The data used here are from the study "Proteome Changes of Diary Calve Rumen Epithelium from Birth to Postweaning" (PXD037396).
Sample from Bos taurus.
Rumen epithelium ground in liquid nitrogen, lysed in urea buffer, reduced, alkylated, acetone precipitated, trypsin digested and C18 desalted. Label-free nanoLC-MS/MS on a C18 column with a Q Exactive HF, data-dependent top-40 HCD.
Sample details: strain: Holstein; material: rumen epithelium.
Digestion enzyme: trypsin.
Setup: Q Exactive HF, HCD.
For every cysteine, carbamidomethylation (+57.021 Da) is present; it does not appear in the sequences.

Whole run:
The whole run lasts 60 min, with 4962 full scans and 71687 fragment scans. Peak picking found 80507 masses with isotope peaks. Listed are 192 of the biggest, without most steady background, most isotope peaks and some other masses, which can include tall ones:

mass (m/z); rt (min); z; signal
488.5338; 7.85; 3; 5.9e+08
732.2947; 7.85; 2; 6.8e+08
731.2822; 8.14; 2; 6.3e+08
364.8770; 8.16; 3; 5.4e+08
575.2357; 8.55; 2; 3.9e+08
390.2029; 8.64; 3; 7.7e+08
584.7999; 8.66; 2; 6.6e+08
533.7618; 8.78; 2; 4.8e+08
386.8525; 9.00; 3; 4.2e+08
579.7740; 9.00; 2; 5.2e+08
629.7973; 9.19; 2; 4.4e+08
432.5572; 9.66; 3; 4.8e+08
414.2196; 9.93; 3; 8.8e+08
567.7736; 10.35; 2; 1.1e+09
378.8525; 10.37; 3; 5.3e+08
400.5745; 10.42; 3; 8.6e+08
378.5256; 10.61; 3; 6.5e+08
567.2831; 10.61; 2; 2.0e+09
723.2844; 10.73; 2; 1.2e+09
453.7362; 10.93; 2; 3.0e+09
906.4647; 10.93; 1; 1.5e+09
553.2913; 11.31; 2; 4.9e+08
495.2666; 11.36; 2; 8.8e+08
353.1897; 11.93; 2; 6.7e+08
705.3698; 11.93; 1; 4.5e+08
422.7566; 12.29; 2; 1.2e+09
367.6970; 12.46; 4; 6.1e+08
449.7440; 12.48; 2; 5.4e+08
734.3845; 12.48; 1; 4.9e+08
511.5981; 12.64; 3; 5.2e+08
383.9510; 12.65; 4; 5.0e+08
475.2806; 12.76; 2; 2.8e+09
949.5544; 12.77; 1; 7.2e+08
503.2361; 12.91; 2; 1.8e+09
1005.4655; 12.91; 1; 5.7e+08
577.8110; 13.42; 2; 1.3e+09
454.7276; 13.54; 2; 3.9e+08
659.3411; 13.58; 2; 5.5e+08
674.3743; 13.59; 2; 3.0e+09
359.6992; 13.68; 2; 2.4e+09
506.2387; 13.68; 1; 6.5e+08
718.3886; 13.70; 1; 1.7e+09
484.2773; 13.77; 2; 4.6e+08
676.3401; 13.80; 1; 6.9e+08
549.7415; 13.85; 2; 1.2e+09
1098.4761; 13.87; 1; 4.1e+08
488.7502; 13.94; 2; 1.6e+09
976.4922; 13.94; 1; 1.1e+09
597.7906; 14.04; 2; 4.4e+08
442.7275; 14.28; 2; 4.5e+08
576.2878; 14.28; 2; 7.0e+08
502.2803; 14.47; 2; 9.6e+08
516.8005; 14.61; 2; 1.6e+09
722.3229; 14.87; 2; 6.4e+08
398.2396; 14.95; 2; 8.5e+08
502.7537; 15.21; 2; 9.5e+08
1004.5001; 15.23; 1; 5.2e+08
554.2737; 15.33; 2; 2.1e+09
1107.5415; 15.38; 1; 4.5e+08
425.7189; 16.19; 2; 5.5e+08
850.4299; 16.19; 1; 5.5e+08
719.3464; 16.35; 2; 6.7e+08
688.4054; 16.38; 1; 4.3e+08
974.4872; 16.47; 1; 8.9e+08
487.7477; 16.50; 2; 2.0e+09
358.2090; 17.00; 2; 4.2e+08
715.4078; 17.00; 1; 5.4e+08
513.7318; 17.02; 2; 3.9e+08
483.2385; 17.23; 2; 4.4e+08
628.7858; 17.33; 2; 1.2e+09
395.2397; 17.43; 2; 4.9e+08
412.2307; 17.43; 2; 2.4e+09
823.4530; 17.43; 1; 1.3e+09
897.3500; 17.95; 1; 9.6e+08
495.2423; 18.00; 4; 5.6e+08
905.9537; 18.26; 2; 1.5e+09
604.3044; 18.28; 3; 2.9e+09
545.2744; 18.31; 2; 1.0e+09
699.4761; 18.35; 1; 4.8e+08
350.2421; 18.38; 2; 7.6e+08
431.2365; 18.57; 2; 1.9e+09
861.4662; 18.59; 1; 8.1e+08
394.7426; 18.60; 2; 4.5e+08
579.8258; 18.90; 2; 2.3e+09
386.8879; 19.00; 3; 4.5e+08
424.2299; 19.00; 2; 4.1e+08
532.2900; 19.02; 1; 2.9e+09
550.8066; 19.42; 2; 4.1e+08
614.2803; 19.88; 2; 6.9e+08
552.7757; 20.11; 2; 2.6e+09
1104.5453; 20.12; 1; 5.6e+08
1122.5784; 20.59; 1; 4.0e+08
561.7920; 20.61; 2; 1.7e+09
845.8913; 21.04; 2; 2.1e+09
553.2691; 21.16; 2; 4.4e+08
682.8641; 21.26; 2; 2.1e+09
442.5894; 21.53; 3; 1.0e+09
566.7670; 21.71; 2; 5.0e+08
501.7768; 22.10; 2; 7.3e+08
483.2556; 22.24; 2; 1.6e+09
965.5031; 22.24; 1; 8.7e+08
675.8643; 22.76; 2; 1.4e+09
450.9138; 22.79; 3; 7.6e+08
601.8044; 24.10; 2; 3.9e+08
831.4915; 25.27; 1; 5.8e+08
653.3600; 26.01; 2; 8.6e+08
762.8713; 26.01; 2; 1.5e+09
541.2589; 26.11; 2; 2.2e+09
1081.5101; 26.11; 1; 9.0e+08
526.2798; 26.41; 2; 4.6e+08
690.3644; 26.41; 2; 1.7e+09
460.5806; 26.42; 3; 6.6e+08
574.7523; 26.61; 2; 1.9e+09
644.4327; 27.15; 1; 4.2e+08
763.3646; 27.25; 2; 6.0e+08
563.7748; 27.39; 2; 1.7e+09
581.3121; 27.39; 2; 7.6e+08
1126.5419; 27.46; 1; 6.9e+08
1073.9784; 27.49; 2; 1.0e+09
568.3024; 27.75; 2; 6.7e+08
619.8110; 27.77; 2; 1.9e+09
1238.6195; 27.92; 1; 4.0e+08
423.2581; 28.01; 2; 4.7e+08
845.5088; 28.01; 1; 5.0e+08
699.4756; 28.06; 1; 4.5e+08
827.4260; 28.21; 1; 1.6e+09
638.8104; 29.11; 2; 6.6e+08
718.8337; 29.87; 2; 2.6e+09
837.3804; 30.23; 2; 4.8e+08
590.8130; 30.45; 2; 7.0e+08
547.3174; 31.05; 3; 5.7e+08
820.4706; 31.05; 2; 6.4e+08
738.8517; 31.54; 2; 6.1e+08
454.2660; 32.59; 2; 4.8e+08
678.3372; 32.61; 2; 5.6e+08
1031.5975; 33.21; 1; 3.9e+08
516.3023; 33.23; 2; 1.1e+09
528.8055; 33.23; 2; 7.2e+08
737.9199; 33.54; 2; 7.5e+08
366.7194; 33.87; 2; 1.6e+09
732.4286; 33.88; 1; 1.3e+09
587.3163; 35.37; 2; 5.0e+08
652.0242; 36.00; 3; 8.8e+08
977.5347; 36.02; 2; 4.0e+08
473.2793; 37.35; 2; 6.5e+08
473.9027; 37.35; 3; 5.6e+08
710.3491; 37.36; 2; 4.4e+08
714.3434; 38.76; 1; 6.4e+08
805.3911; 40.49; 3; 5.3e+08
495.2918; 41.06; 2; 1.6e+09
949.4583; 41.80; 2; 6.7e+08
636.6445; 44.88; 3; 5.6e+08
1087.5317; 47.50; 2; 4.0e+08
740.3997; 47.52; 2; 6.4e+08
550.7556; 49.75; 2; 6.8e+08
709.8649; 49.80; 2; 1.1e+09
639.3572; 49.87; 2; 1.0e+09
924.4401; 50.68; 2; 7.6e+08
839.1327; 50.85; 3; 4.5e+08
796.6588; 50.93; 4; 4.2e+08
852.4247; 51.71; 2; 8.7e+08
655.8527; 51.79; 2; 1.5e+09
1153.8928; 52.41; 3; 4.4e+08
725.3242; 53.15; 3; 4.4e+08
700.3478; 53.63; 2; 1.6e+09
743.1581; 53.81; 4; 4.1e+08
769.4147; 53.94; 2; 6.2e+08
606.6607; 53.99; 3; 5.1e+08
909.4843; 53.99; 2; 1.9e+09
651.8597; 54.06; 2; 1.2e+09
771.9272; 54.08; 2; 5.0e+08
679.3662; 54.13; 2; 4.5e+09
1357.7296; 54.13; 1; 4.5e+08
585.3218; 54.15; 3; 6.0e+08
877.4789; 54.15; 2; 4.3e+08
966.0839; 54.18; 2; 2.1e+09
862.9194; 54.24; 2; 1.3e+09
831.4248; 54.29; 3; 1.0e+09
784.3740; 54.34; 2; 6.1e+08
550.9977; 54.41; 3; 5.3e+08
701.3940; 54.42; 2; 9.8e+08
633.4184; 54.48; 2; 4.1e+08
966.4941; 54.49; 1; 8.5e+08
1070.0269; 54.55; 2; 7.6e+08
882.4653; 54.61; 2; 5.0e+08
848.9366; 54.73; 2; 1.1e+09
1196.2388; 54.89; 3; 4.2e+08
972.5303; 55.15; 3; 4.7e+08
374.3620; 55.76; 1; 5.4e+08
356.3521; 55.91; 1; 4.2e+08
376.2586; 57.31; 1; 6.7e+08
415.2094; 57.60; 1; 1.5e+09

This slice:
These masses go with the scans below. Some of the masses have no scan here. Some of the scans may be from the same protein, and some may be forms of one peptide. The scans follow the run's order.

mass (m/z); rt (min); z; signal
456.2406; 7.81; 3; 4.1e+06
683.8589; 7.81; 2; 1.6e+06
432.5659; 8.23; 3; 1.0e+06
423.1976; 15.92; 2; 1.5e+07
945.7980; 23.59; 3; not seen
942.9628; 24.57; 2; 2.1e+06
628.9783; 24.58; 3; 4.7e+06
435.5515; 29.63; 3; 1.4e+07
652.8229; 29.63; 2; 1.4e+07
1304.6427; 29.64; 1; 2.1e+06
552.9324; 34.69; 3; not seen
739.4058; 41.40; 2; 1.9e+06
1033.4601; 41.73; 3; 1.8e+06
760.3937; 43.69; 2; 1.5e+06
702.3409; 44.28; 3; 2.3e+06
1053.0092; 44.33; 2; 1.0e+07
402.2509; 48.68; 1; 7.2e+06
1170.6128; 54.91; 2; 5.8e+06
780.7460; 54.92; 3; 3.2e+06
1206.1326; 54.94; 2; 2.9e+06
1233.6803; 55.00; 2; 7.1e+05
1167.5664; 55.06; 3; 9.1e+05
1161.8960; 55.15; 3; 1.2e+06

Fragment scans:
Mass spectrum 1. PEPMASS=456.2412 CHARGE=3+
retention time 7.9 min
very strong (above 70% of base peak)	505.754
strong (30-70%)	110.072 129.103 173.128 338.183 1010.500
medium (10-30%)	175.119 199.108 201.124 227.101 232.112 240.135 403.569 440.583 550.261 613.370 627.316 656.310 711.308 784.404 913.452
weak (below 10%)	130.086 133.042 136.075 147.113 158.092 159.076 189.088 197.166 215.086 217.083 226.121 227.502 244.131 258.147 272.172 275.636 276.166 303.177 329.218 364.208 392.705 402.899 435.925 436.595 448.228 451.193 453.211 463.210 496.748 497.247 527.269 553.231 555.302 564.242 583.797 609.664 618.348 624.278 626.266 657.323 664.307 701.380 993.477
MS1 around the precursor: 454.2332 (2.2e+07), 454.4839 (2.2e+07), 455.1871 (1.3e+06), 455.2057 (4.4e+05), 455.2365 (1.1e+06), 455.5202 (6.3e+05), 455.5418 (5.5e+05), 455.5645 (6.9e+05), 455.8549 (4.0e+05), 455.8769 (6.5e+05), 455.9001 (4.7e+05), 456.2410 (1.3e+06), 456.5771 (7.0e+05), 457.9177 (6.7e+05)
Rank 1: ISGVPEKENHTR (prob. 0.99)
Fragment ions:
- 110.072: immonium H
- 158.092: y1-NH3
- 173.128: a2
- 175.119: y1
- 199.108: int PE-CO
- 201.124: b2
- 227.101: int PE
- 240.135: b3-H2O
- 244.131: int SGV
- 258.147: b3
- 276.166: y2
- 392.705: y6 2+
- 448.228: y7-H2O 2+
- 496.748: y8-H2O 2+
- 497.247: y8-NH3 2+
- 505.754: y8 2+
- 527.269: y4
- 583.797: y10 2+
- 627.316: y11 2+
- 656.310: y5
- 784.404: y6
- 913.452: y7
- 993.477: y8-NH3
- 1010.500: y8

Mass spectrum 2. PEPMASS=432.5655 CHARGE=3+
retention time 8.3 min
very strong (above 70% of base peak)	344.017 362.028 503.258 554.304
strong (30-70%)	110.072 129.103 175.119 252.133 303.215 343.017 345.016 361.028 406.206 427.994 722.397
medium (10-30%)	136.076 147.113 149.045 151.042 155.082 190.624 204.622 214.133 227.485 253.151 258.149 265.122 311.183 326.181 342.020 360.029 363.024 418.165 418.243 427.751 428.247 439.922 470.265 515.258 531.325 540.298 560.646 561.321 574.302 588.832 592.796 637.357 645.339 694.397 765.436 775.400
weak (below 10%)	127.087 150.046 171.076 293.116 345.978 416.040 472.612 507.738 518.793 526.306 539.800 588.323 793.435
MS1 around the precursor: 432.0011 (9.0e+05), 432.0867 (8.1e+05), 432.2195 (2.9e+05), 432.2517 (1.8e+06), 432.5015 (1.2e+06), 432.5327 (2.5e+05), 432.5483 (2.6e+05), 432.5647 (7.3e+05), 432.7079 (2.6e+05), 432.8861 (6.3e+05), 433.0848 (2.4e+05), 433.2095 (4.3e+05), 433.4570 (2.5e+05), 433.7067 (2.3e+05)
Rank 1: SRPVGGPAAPSSGR (prob. 0.90)
Fragment ions:
- 175.119: y1
- 214.133: y2-H2O
- 252.133: y5 2+
- 326.181: b7 2+
- 406.206: y4
- 503.258: y5
- 554.304: b6
- 574.302: y6
- 645.339: y7
- 694.397: a8
- 722.397: b8
- 765.436: a9
- 793.435: b9

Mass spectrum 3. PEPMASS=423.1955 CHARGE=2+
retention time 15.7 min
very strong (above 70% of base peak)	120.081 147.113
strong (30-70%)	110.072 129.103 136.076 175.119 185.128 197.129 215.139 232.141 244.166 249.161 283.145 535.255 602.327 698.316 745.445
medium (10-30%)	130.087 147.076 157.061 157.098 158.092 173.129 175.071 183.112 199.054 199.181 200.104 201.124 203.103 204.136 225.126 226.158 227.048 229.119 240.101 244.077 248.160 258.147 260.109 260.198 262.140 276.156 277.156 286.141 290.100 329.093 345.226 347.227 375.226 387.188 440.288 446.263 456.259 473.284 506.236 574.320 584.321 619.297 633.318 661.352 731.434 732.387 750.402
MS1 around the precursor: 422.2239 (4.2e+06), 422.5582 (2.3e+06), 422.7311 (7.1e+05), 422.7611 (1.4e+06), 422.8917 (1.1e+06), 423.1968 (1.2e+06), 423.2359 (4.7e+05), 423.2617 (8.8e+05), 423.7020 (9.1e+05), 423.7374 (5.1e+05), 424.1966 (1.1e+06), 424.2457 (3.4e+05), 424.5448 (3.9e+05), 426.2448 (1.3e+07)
Rank 1: CQ(-nh3)GAALDK (prob. 0.90)
Fragment ions:
- 129.103: y1-H2O
- 130.087: y1-NH3
- 147.113: y1
- 244.077: a2
- 262.140: y2
- 329.093: b3
- 375.226: y3
- 446.263: y4
- 574.320: y6

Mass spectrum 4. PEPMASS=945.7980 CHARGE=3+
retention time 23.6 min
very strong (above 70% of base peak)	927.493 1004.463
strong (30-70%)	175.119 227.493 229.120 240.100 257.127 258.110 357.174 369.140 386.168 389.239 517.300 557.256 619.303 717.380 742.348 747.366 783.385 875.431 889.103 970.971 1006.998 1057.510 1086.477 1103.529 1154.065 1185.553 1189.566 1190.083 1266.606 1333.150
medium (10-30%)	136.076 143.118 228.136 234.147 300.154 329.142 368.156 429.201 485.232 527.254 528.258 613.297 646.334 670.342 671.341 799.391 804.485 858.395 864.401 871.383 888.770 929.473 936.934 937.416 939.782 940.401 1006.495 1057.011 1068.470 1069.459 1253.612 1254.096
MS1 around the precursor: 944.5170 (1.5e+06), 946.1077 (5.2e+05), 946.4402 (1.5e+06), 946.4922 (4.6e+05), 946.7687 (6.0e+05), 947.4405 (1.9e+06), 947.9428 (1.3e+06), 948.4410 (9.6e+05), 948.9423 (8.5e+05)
Rank 1: AVSAQAGHTAPMRPSYSTQEGLAGYQR with an M+1 precursor (prob. 0.80)
Fragment ions:
- 136.076: immonium Y
- 143.118: a2
- 175.119: y1
- 257.127: int QAG
- 300.154: int EGL
- 747.366: y7-NH3
- 875.431: y8-H2O
- 939.782: prec-NH3 3+
- 970.971: y17 2+
- 1004.463: y9-NH3
- 1006.495: y18 2+
- 1006.998: y18 2+ iso1
- 1057.011: y19 2+
- 1057.510: y19 2+ iso1
- 1154.065: y21 2+
- 1189.566: y22 2+
- 1253.612: y23 2+
- 1266.606: b25 2+

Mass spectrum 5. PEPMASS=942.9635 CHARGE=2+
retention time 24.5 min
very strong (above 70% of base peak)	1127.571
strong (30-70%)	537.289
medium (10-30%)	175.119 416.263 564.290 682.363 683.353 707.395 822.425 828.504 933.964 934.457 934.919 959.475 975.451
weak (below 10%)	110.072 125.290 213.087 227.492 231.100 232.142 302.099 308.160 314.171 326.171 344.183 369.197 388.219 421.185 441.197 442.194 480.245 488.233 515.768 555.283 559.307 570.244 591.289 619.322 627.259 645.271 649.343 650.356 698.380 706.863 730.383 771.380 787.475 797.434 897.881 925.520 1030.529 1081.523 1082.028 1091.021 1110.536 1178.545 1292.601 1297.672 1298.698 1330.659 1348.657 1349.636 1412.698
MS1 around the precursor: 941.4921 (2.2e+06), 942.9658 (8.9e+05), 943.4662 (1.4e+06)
Rank 1: ETLEDGLPAHDGLPAHGR (prob. 0.99)
Fragment ions:
- 110.072: immonium H
- 175.119: y1
- 213.087: b2-H2O
- 231.100: b2
- 232.142: y2
- 302.099: int EDG
- 326.171: b3-H2O
- 344.183: b3
- 369.197: y3
- 421.185: int PAHD
- 480.245: y9 2+
- 515.768: y10 2+
- 537.289: y5
- 555.283: y11-H2O 2+
- 564.290: y11 2+
- 570.244: b5-H2O
- 591.289: int PAHDGL
- 627.259: b6-H2O
- 645.271: b6
- 649.343: y13 2+
- 706.863: y14 2+
- 707.395: y7
- 771.380: y15 2+
- 822.425: y8
- 933.964: prec-H2O 2+
- 934.457: prec-NH3 2+
- 959.475: y9
- 1030.529: y10
- 1110.536: y11-NH3
- 1127.571: y11
- 1178.545: b11
- 1297.672: y13
- 1348.657: b13
- 1412.698: y14

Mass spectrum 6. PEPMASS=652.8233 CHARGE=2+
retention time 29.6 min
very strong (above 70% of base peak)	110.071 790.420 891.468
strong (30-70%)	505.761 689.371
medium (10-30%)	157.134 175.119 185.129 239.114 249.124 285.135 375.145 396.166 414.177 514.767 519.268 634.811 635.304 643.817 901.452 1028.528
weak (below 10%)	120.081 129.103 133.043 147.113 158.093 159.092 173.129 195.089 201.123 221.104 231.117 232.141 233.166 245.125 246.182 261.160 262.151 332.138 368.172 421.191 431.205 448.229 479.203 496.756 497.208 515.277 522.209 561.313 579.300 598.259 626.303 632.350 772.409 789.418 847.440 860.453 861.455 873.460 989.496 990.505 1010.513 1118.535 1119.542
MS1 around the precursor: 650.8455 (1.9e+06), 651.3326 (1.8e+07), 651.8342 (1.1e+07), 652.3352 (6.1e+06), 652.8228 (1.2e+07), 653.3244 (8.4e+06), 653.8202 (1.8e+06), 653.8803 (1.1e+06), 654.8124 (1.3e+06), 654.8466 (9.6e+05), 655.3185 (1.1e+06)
Rank 1: EFHTTGLAWSR (prob. 0.99)
Fragment ions:
- 110.071: immonium H
- 120.081: immonium F
- 157.134: int LA-CO
- 158.093: y1-NH3
- 159.092: immonium W
- 175.119: y1
- 185.129: int LA
- 221.104: int HT-H2O
- 239.114: int HT
- 245.125: y2-NH3
- 249.124: a2
- 262.151: y2
- 285.135: int FH
- 396.166: b3-H2O
- 414.177: b3
- 431.205: y3-NH3
- 448.229: y3
- 505.761: y9-H2O 2+
- 514.767: y9 2+
- 519.268: y4
- 579.300: y10-H2O 2+
- 598.259: b5-H2O
- 632.350: y5
- 643.817: prec-H2O 2+
- 689.371: y6
- 772.409: y7-H2O
- 790.420: y7
- 873.460: y8-H2O
- 891.468: y8
- 1010.513: y9-H2O
- 1028.528: y9

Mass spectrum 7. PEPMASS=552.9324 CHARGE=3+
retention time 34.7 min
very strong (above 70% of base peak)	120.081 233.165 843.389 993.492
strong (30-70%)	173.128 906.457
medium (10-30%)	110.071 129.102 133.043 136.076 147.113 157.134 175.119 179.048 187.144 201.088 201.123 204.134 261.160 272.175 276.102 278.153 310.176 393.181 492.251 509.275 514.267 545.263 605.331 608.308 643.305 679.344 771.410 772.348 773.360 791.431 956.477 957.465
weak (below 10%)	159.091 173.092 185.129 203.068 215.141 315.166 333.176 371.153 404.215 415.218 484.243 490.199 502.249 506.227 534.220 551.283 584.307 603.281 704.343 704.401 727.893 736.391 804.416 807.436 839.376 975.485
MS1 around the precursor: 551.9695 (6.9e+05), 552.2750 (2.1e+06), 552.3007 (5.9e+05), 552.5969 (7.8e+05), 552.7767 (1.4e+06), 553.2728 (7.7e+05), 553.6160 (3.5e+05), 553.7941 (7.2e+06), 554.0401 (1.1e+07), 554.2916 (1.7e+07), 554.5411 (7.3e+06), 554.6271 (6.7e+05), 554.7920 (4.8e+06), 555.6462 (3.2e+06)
Rank 1: TIKDDMLCAGFAEGK with an M+1 precursor (prob. 0.99)
Fragment ions:
- 120.081: immonium F
- 129.102: y1-H2O
- 133.043: immonium C(cam)
- 147.113: y1
- 187.144: a2
- 204.134: y2
- 215.141: b2
- 315.166: y3-H2O
- 333.176: y3
- 404.215: y4
- 551.283: y5
- 608.308: y6
- 679.344: y7
- 839.376: y8

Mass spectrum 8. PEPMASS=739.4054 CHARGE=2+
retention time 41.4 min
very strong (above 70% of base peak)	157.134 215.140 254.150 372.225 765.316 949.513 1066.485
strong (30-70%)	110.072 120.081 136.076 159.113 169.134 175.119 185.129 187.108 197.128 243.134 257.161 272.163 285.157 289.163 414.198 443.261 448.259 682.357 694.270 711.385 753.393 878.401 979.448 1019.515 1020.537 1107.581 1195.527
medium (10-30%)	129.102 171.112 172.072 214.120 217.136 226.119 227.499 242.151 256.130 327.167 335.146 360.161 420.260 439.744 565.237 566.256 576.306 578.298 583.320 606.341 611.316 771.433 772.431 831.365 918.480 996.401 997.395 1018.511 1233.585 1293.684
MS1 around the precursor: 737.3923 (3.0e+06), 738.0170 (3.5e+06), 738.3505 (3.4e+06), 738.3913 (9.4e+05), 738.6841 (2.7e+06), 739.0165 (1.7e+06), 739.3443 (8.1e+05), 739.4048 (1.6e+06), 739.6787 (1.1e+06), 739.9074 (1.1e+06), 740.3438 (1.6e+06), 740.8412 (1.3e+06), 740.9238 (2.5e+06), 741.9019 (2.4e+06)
Rank 1: AISVSAPVFYAPQK (prob. 0.99)
Fragment ions:
- 120.081: immonium F
- 129.102: y1-H2O
- 136.076: immonium Y
- 157.134: a2
- 185.129: b2
- 254.150: b3-H2O
- 256.130: int SAP
- 257.161: y2-H2O
- 272.163: b3
- 372.225: y3
- 443.261: y4
- 578.298: int PVFYA
- 753.393: y6
- 949.513: y8
- 1107.581: y10
- 1293.684: y12

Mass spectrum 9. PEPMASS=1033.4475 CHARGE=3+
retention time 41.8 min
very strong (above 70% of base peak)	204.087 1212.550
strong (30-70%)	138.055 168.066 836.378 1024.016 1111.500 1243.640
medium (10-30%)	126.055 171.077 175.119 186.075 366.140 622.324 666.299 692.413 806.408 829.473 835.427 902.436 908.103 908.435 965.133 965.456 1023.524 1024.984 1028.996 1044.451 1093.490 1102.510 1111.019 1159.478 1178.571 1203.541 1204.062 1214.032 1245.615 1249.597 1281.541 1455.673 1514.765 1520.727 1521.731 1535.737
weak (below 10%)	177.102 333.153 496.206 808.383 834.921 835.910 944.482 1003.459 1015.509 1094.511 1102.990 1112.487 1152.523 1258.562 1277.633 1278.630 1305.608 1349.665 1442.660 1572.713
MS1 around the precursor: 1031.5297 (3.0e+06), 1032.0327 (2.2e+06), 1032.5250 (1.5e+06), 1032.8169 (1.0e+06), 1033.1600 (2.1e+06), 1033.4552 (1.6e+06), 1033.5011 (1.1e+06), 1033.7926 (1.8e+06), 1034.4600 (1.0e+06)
Rank 1: TN(HexNAc2Hex2Fuc1)STFVEALVDHAKEECDR with an M+1 precursor (prob. 0.90)
Fragment ions:
- 138.055: HexNAc fragment
- 168.066: HexNAc-2H2O
- 175.119: y1
- 186.075: HexNAc-H2O
- 204.087: HexNAc
- 366.140: HexHexNAc
- 835.910: y14 2+
- 1003.459: y17 2+
- 1044.451: y8
- 1111.019: Y0 2+
- 1159.478: y9
- 1212.550: Y1 2+
- 1258.562: y10
- 1442.660: y12

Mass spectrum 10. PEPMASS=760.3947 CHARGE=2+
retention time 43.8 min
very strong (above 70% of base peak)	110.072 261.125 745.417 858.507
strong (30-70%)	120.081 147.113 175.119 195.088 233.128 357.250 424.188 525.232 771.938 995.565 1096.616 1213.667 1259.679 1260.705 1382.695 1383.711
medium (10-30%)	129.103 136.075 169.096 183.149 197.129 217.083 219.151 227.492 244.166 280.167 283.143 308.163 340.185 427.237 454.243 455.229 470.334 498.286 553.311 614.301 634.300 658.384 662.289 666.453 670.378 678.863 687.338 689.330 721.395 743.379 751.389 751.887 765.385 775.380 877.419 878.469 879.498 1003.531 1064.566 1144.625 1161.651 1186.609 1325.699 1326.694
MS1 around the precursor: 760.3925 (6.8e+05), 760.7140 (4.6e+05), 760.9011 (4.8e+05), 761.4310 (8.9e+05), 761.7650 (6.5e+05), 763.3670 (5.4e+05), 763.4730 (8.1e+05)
Rank 1: HGGNYLLFNLSER (prob. 0.90)
Fragment ions:
- 110.072: immonium H
- 120.081: immonium F
- 136.075: immonium Y
- 175.119: y1
- 195.088: b2
- 751.389: prec-H2O 2+
- 751.887: prec-NH3 2+
- 765.385: y6
- 878.469: y7
- 1325.699: y11
- 1326.694: y11 iso1
- 1382.695: y12

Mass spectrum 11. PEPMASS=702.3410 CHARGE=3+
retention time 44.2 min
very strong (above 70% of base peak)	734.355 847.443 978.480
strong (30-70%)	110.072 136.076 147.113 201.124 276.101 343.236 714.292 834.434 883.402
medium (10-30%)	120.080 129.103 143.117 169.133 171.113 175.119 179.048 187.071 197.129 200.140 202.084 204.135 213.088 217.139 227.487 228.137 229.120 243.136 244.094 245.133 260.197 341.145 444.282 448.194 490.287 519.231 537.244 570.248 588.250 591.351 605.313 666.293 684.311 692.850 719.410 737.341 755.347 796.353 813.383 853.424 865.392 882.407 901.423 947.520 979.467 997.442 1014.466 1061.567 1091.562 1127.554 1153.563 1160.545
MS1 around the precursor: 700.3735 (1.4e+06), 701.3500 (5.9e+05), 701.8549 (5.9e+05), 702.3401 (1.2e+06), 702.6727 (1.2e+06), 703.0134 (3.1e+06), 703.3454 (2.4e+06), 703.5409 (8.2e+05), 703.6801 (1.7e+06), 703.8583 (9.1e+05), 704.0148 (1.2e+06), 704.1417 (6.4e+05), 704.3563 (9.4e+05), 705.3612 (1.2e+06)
Rank 1: VENQENVSNLMIEDTELK (prob. 0.99)
Fragment ions:
- 129.103: y1-H2O
- 147.113: y1
- 201.124: a2
- 229.120: b2
- 260.197: y2
- 490.287: y4
- 605.313: y5
- 734.355: y6
- 796.353: b7-NH3
- 813.383: b7
- 847.443: y7
- 882.407: b8-H2O
- 978.480: y8
- 1014.466: b9
- 1091.562: y9
Looks chimeric with: EGAAHAFAQYNLDQFTPVK [z=3] - b2 187.071, y3 343.236, y4 444.282, b6 537.244, y5 591.351, b7 684.311, y6 719.410, b8 755.347, y7 834.434, b9 883.402, y8 947.520, y9 1061.567

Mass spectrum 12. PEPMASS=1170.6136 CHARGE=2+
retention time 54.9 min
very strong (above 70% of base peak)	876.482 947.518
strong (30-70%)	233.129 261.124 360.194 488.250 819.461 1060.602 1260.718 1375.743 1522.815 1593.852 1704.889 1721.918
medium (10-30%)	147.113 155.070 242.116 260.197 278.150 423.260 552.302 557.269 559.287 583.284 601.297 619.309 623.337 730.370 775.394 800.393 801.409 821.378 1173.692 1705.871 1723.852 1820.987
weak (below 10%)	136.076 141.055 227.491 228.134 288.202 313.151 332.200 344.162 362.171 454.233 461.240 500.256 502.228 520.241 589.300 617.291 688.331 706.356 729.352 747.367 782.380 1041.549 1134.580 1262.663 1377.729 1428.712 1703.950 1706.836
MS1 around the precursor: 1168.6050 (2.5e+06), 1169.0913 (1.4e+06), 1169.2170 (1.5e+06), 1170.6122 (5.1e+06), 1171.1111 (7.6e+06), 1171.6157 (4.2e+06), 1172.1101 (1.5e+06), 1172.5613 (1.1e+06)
Rank 1: GTTPYVQAFDSLLAGPVAEYLK (prob. 0.99)
Fragment ions:
- 136.076: immonium Y
- 147.113: y1
- 228.134: int VQ
- 233.129: int PY-CO
- 242.116: b3-H2O
- 260.197: y2
- 261.124: int PY
- 344.162: int TPY-H2O
- 360.194: int PYV
- 362.171: int TPY
- 423.260: y3
- 461.240: int TPYV
- 488.250: int PYVQ
- 502.228: b5-H2O
- 520.241: b5
- 552.302: y4
- 559.287: int PYVQA
- 601.297: b6-H2O
- 619.309: b6
- 623.337: y5
- 706.356: int PYVQAF
- 729.352: b7-H2O
- 747.367: b7
- 800.393: b8-H2O
- 819.461: y7
- 876.482: y8
- 947.518: y9
- 1060.602: y10
- 1173.692: y11
- 1260.718: y12
- 1375.743: y13
- 1522.815: y14
- 1593.852: y15
- 1704.889: y16-NH3
- 1721.918: y16
- 1820.987: y17

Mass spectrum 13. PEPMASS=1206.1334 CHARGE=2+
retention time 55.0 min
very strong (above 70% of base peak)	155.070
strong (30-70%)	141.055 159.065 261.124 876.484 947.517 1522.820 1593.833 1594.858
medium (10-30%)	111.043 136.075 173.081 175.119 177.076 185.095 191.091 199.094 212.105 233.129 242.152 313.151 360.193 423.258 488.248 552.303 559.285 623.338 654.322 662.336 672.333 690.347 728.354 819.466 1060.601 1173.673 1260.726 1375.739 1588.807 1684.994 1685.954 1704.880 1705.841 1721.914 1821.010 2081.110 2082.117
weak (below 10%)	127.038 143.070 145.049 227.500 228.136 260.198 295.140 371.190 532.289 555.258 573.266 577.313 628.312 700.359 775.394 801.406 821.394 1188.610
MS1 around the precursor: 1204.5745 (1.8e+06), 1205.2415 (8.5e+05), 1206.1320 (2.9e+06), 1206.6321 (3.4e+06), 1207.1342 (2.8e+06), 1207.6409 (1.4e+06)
Against scan 12, the neutral mass is about 71.04 Da heavier. Recurring here: that scan's y10, y11, y12, y13, y14, y15, y16 and y17. Shifted by that mass: that scan's b6 to 690.347 (b7 here).
Rank 1: AGTTPYVQAFDSLLAGPVAEYLK (prob. 0.99)
Fragment ions:
- 136.075: immonium Y
- 212.105: b3-H2O
- 228.136: int VQ
- 233.129: int PY-CO
- 242.152: int LAG
- 260.198: y2
- 261.124: int PY
- 313.151: b4-H2O
- 360.193: int PYV
- 423.258: y3
- 488.248: int PYVQ
- 552.303: y4
- 559.285: int PYVQA
- 573.266: b6-H2O
- 623.338: y5
- 672.333: b7-H2O
- 690.347: b7
- 819.466: y7
- 876.484: y8
- 947.517: y9
- 1060.601: y10
- 1173.673: y11
- 1260.726: y12
- 1375.739: y13
- 1522.820: y14
- 1593.833: y15
- 1704.880: y16-NH3
- 1721.914: y16
- 1821.010: y17
- 2081.110: y19
- 2082.117: y19 iso1

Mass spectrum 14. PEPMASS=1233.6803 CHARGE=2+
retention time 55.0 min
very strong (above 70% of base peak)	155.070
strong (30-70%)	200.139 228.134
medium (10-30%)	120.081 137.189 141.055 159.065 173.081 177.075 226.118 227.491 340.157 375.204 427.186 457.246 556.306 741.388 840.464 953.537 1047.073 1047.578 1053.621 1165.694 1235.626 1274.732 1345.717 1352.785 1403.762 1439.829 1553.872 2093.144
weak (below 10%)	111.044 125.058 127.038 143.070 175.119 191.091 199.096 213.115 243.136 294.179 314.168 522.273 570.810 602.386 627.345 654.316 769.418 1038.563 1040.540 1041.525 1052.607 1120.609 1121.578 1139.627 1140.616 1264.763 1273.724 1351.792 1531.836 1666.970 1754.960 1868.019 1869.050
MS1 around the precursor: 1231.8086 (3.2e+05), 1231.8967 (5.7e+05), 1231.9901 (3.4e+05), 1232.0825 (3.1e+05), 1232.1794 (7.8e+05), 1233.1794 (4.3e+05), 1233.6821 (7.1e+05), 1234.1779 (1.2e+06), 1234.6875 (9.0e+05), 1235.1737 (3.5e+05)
Rank 1: NLFPQNSLNSSVLVLVNAVYFK (prob. 0.99)
Fragment ions:
- 120.081: immonium F
- 200.139: a2
- 228.134: b2
- 294.179: y2
- 340.157: int PQN
- 375.204: b3
- 457.246: y3
- 556.306: y4
- 627.345: y5
- 654.316: int PQNSLN
- 741.388: y6
- 840.464: y7
- 953.537: y8
- 1052.607: y9
- 1165.694: y10
- 1264.763: y11
- 1351.792: y12
- 1352.785: y12 iso1

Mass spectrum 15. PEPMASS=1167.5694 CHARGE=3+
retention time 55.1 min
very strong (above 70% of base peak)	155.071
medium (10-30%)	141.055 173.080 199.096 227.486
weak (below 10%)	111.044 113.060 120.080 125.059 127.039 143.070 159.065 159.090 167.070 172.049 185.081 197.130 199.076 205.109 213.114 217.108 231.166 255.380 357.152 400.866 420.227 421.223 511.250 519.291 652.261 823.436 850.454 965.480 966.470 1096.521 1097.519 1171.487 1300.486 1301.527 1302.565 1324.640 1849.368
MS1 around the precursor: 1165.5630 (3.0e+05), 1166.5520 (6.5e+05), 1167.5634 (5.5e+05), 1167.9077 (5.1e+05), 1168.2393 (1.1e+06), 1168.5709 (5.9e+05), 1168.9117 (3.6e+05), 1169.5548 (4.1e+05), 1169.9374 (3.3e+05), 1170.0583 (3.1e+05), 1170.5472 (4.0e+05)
Rank 1: QCDQFVTEYEPVLIEILVEVMDPSFVCLK (prob. 0.90)
Fragment ions:
- 120.080: immonium F
- 420.227: y3
- 519.291: y4
- 850.454: y7
- 965.480: y8
- 1096.521: y9
- 1097.519: y9 iso1
- 1171.487: b9
- 1324.640: y11

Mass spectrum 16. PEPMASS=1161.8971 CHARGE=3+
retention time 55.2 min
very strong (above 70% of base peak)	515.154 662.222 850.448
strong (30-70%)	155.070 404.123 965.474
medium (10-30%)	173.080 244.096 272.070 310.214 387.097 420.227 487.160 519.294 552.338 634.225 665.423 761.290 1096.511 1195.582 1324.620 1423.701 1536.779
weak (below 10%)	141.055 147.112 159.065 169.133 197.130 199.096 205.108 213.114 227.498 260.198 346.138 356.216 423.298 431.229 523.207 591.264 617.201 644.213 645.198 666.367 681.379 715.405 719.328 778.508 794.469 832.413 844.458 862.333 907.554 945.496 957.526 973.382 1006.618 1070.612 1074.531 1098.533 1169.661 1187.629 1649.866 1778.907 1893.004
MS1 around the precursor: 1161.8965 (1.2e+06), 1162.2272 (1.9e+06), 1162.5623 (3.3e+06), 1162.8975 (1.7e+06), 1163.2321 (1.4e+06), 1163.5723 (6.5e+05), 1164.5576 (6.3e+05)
Compared with scan 15, this peptide measures about 17.02 Da lighter. Shared peaks include scan 15's y3, y4, y7, y8, y9 and y11.
Rank 1: (pyro)-QCDQFVTEYEPVLIEILVEVMDPSFVCLK (prob. 0.99)
Fragment ions:
- 147.112: y1
- 169.133: int PV-CO
- 197.130: int PV
- 260.198: y2
- 272.070: b2
- 310.214: int PVL
- 356.216: int LIE
- 387.097: b3
- 404.123: int CDQ
- 420.227: y3
- 423.298: int PVLI
- 431.229: int PSFV
- 487.160: a4
- 515.154: b4
- 519.294: y4
- 552.338: int PVLIE
- 634.225: a5
- 644.213: b5-H2O
- 645.198: b5-NH3
- 662.222: b5
- 665.423: int PVLIEI
- 666.367: y5
- 761.290: b6
- 850.448: y7
- 862.333: b7
- 965.474: y8
- 973.382: b8-H2O
- 1096.511: y9
- 1195.582: y10
- 1324.620: y11
- 1423.701: y12
- 1536.779: y13
- 1649.866: y14
- 1778.907: y15

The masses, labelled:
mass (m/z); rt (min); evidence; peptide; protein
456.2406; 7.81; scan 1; ISGVPEKENHTR; HMOX2
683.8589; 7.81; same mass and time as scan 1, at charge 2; ISGVPEKENHTR; HMOX2
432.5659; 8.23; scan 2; SRPVGGPAAPSSGR; TNS1
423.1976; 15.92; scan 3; CQ(-nh3)GAALDK; MDH1
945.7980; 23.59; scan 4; AVSAQAGHTAPMRPSYSTQEGLAGYQR with an M+1 precursor (uncertain); TNS1, if the peptide is right
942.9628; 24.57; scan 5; ETLEDGLPAHDGLPAHGR; HMOX2
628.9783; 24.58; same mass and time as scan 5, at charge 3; ETLEDGLPAHDGLPAHGR; HMOX2
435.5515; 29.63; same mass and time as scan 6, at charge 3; EFHTTGLAWSR; CAP1
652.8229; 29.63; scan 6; EFHTTGLAWSR; CAP1
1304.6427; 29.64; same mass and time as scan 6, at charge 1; EFHTTGLAWSR; CAP1
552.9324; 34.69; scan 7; TIKDDMLCAGFAEGK with an M+1 precursor; PRSS27
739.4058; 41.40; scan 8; AISVSAPVFYAPQK; ZYX
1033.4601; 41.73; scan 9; TN(HexNAc2Hex2Fuc1)STFVEALVDHAKEECDR with an M+1 precursor; PSAP
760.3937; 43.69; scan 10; HGGNYLLFNLSER; TNS1
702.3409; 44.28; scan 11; VENQENVSNLMIEDTELK; CAP1
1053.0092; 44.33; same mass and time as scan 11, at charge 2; VENQENVSNLMIEDTELK; CAP1
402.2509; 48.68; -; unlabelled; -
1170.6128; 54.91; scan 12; GTTPYVQAFDSLLAGPVAEYLK; CAP1
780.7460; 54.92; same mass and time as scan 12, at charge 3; GTTPYVQAFDSLLAGPVAEYLK; CAP1
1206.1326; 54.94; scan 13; AGTTPYVQAFDSLLAGPVAEYLK; CAP1
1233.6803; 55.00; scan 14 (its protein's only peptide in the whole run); NLFPQNSLNSSVLVLVNAVYFK; Serpin domain-containing protein (E1B8B5) (rests on one peptide)
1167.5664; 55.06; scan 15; QCDQFVTEYEPVLIEILVEVMDPSFVCLK; PSAP
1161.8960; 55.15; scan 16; (pyro)-QCDQFVTEYEPVLIEILVEVMDPSFVCLK; PSAP

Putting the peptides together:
- Scans 1 and 5: 2 peptides of heme oxygenase (biliverdin-producing) (HMOX2, F1MTY9). These scans cover residues 38-49 and 267-284 of its 354 residues.
- Scans 2 and 10: 2 peptides of Tensin-1 (TNS1, Q9GLM4). These scans cover residues 176-188 and 590-603 of its 1883 residues. Scan 4 may belong here too.
- Scans 6, 11, 12 and 13: 4 peptides of Adenylyl cyclase-associated protein 1 (CAP1, Q3SYV4). These scans cover residues 38-60, 199-209 and 328-345 of its 472 residues.
- Scans 9, 15 and 16: 2 peptides of Prosaposin (PSAP, P26779). These scans cover residues 215-233 and 451-479 of its 525 residues.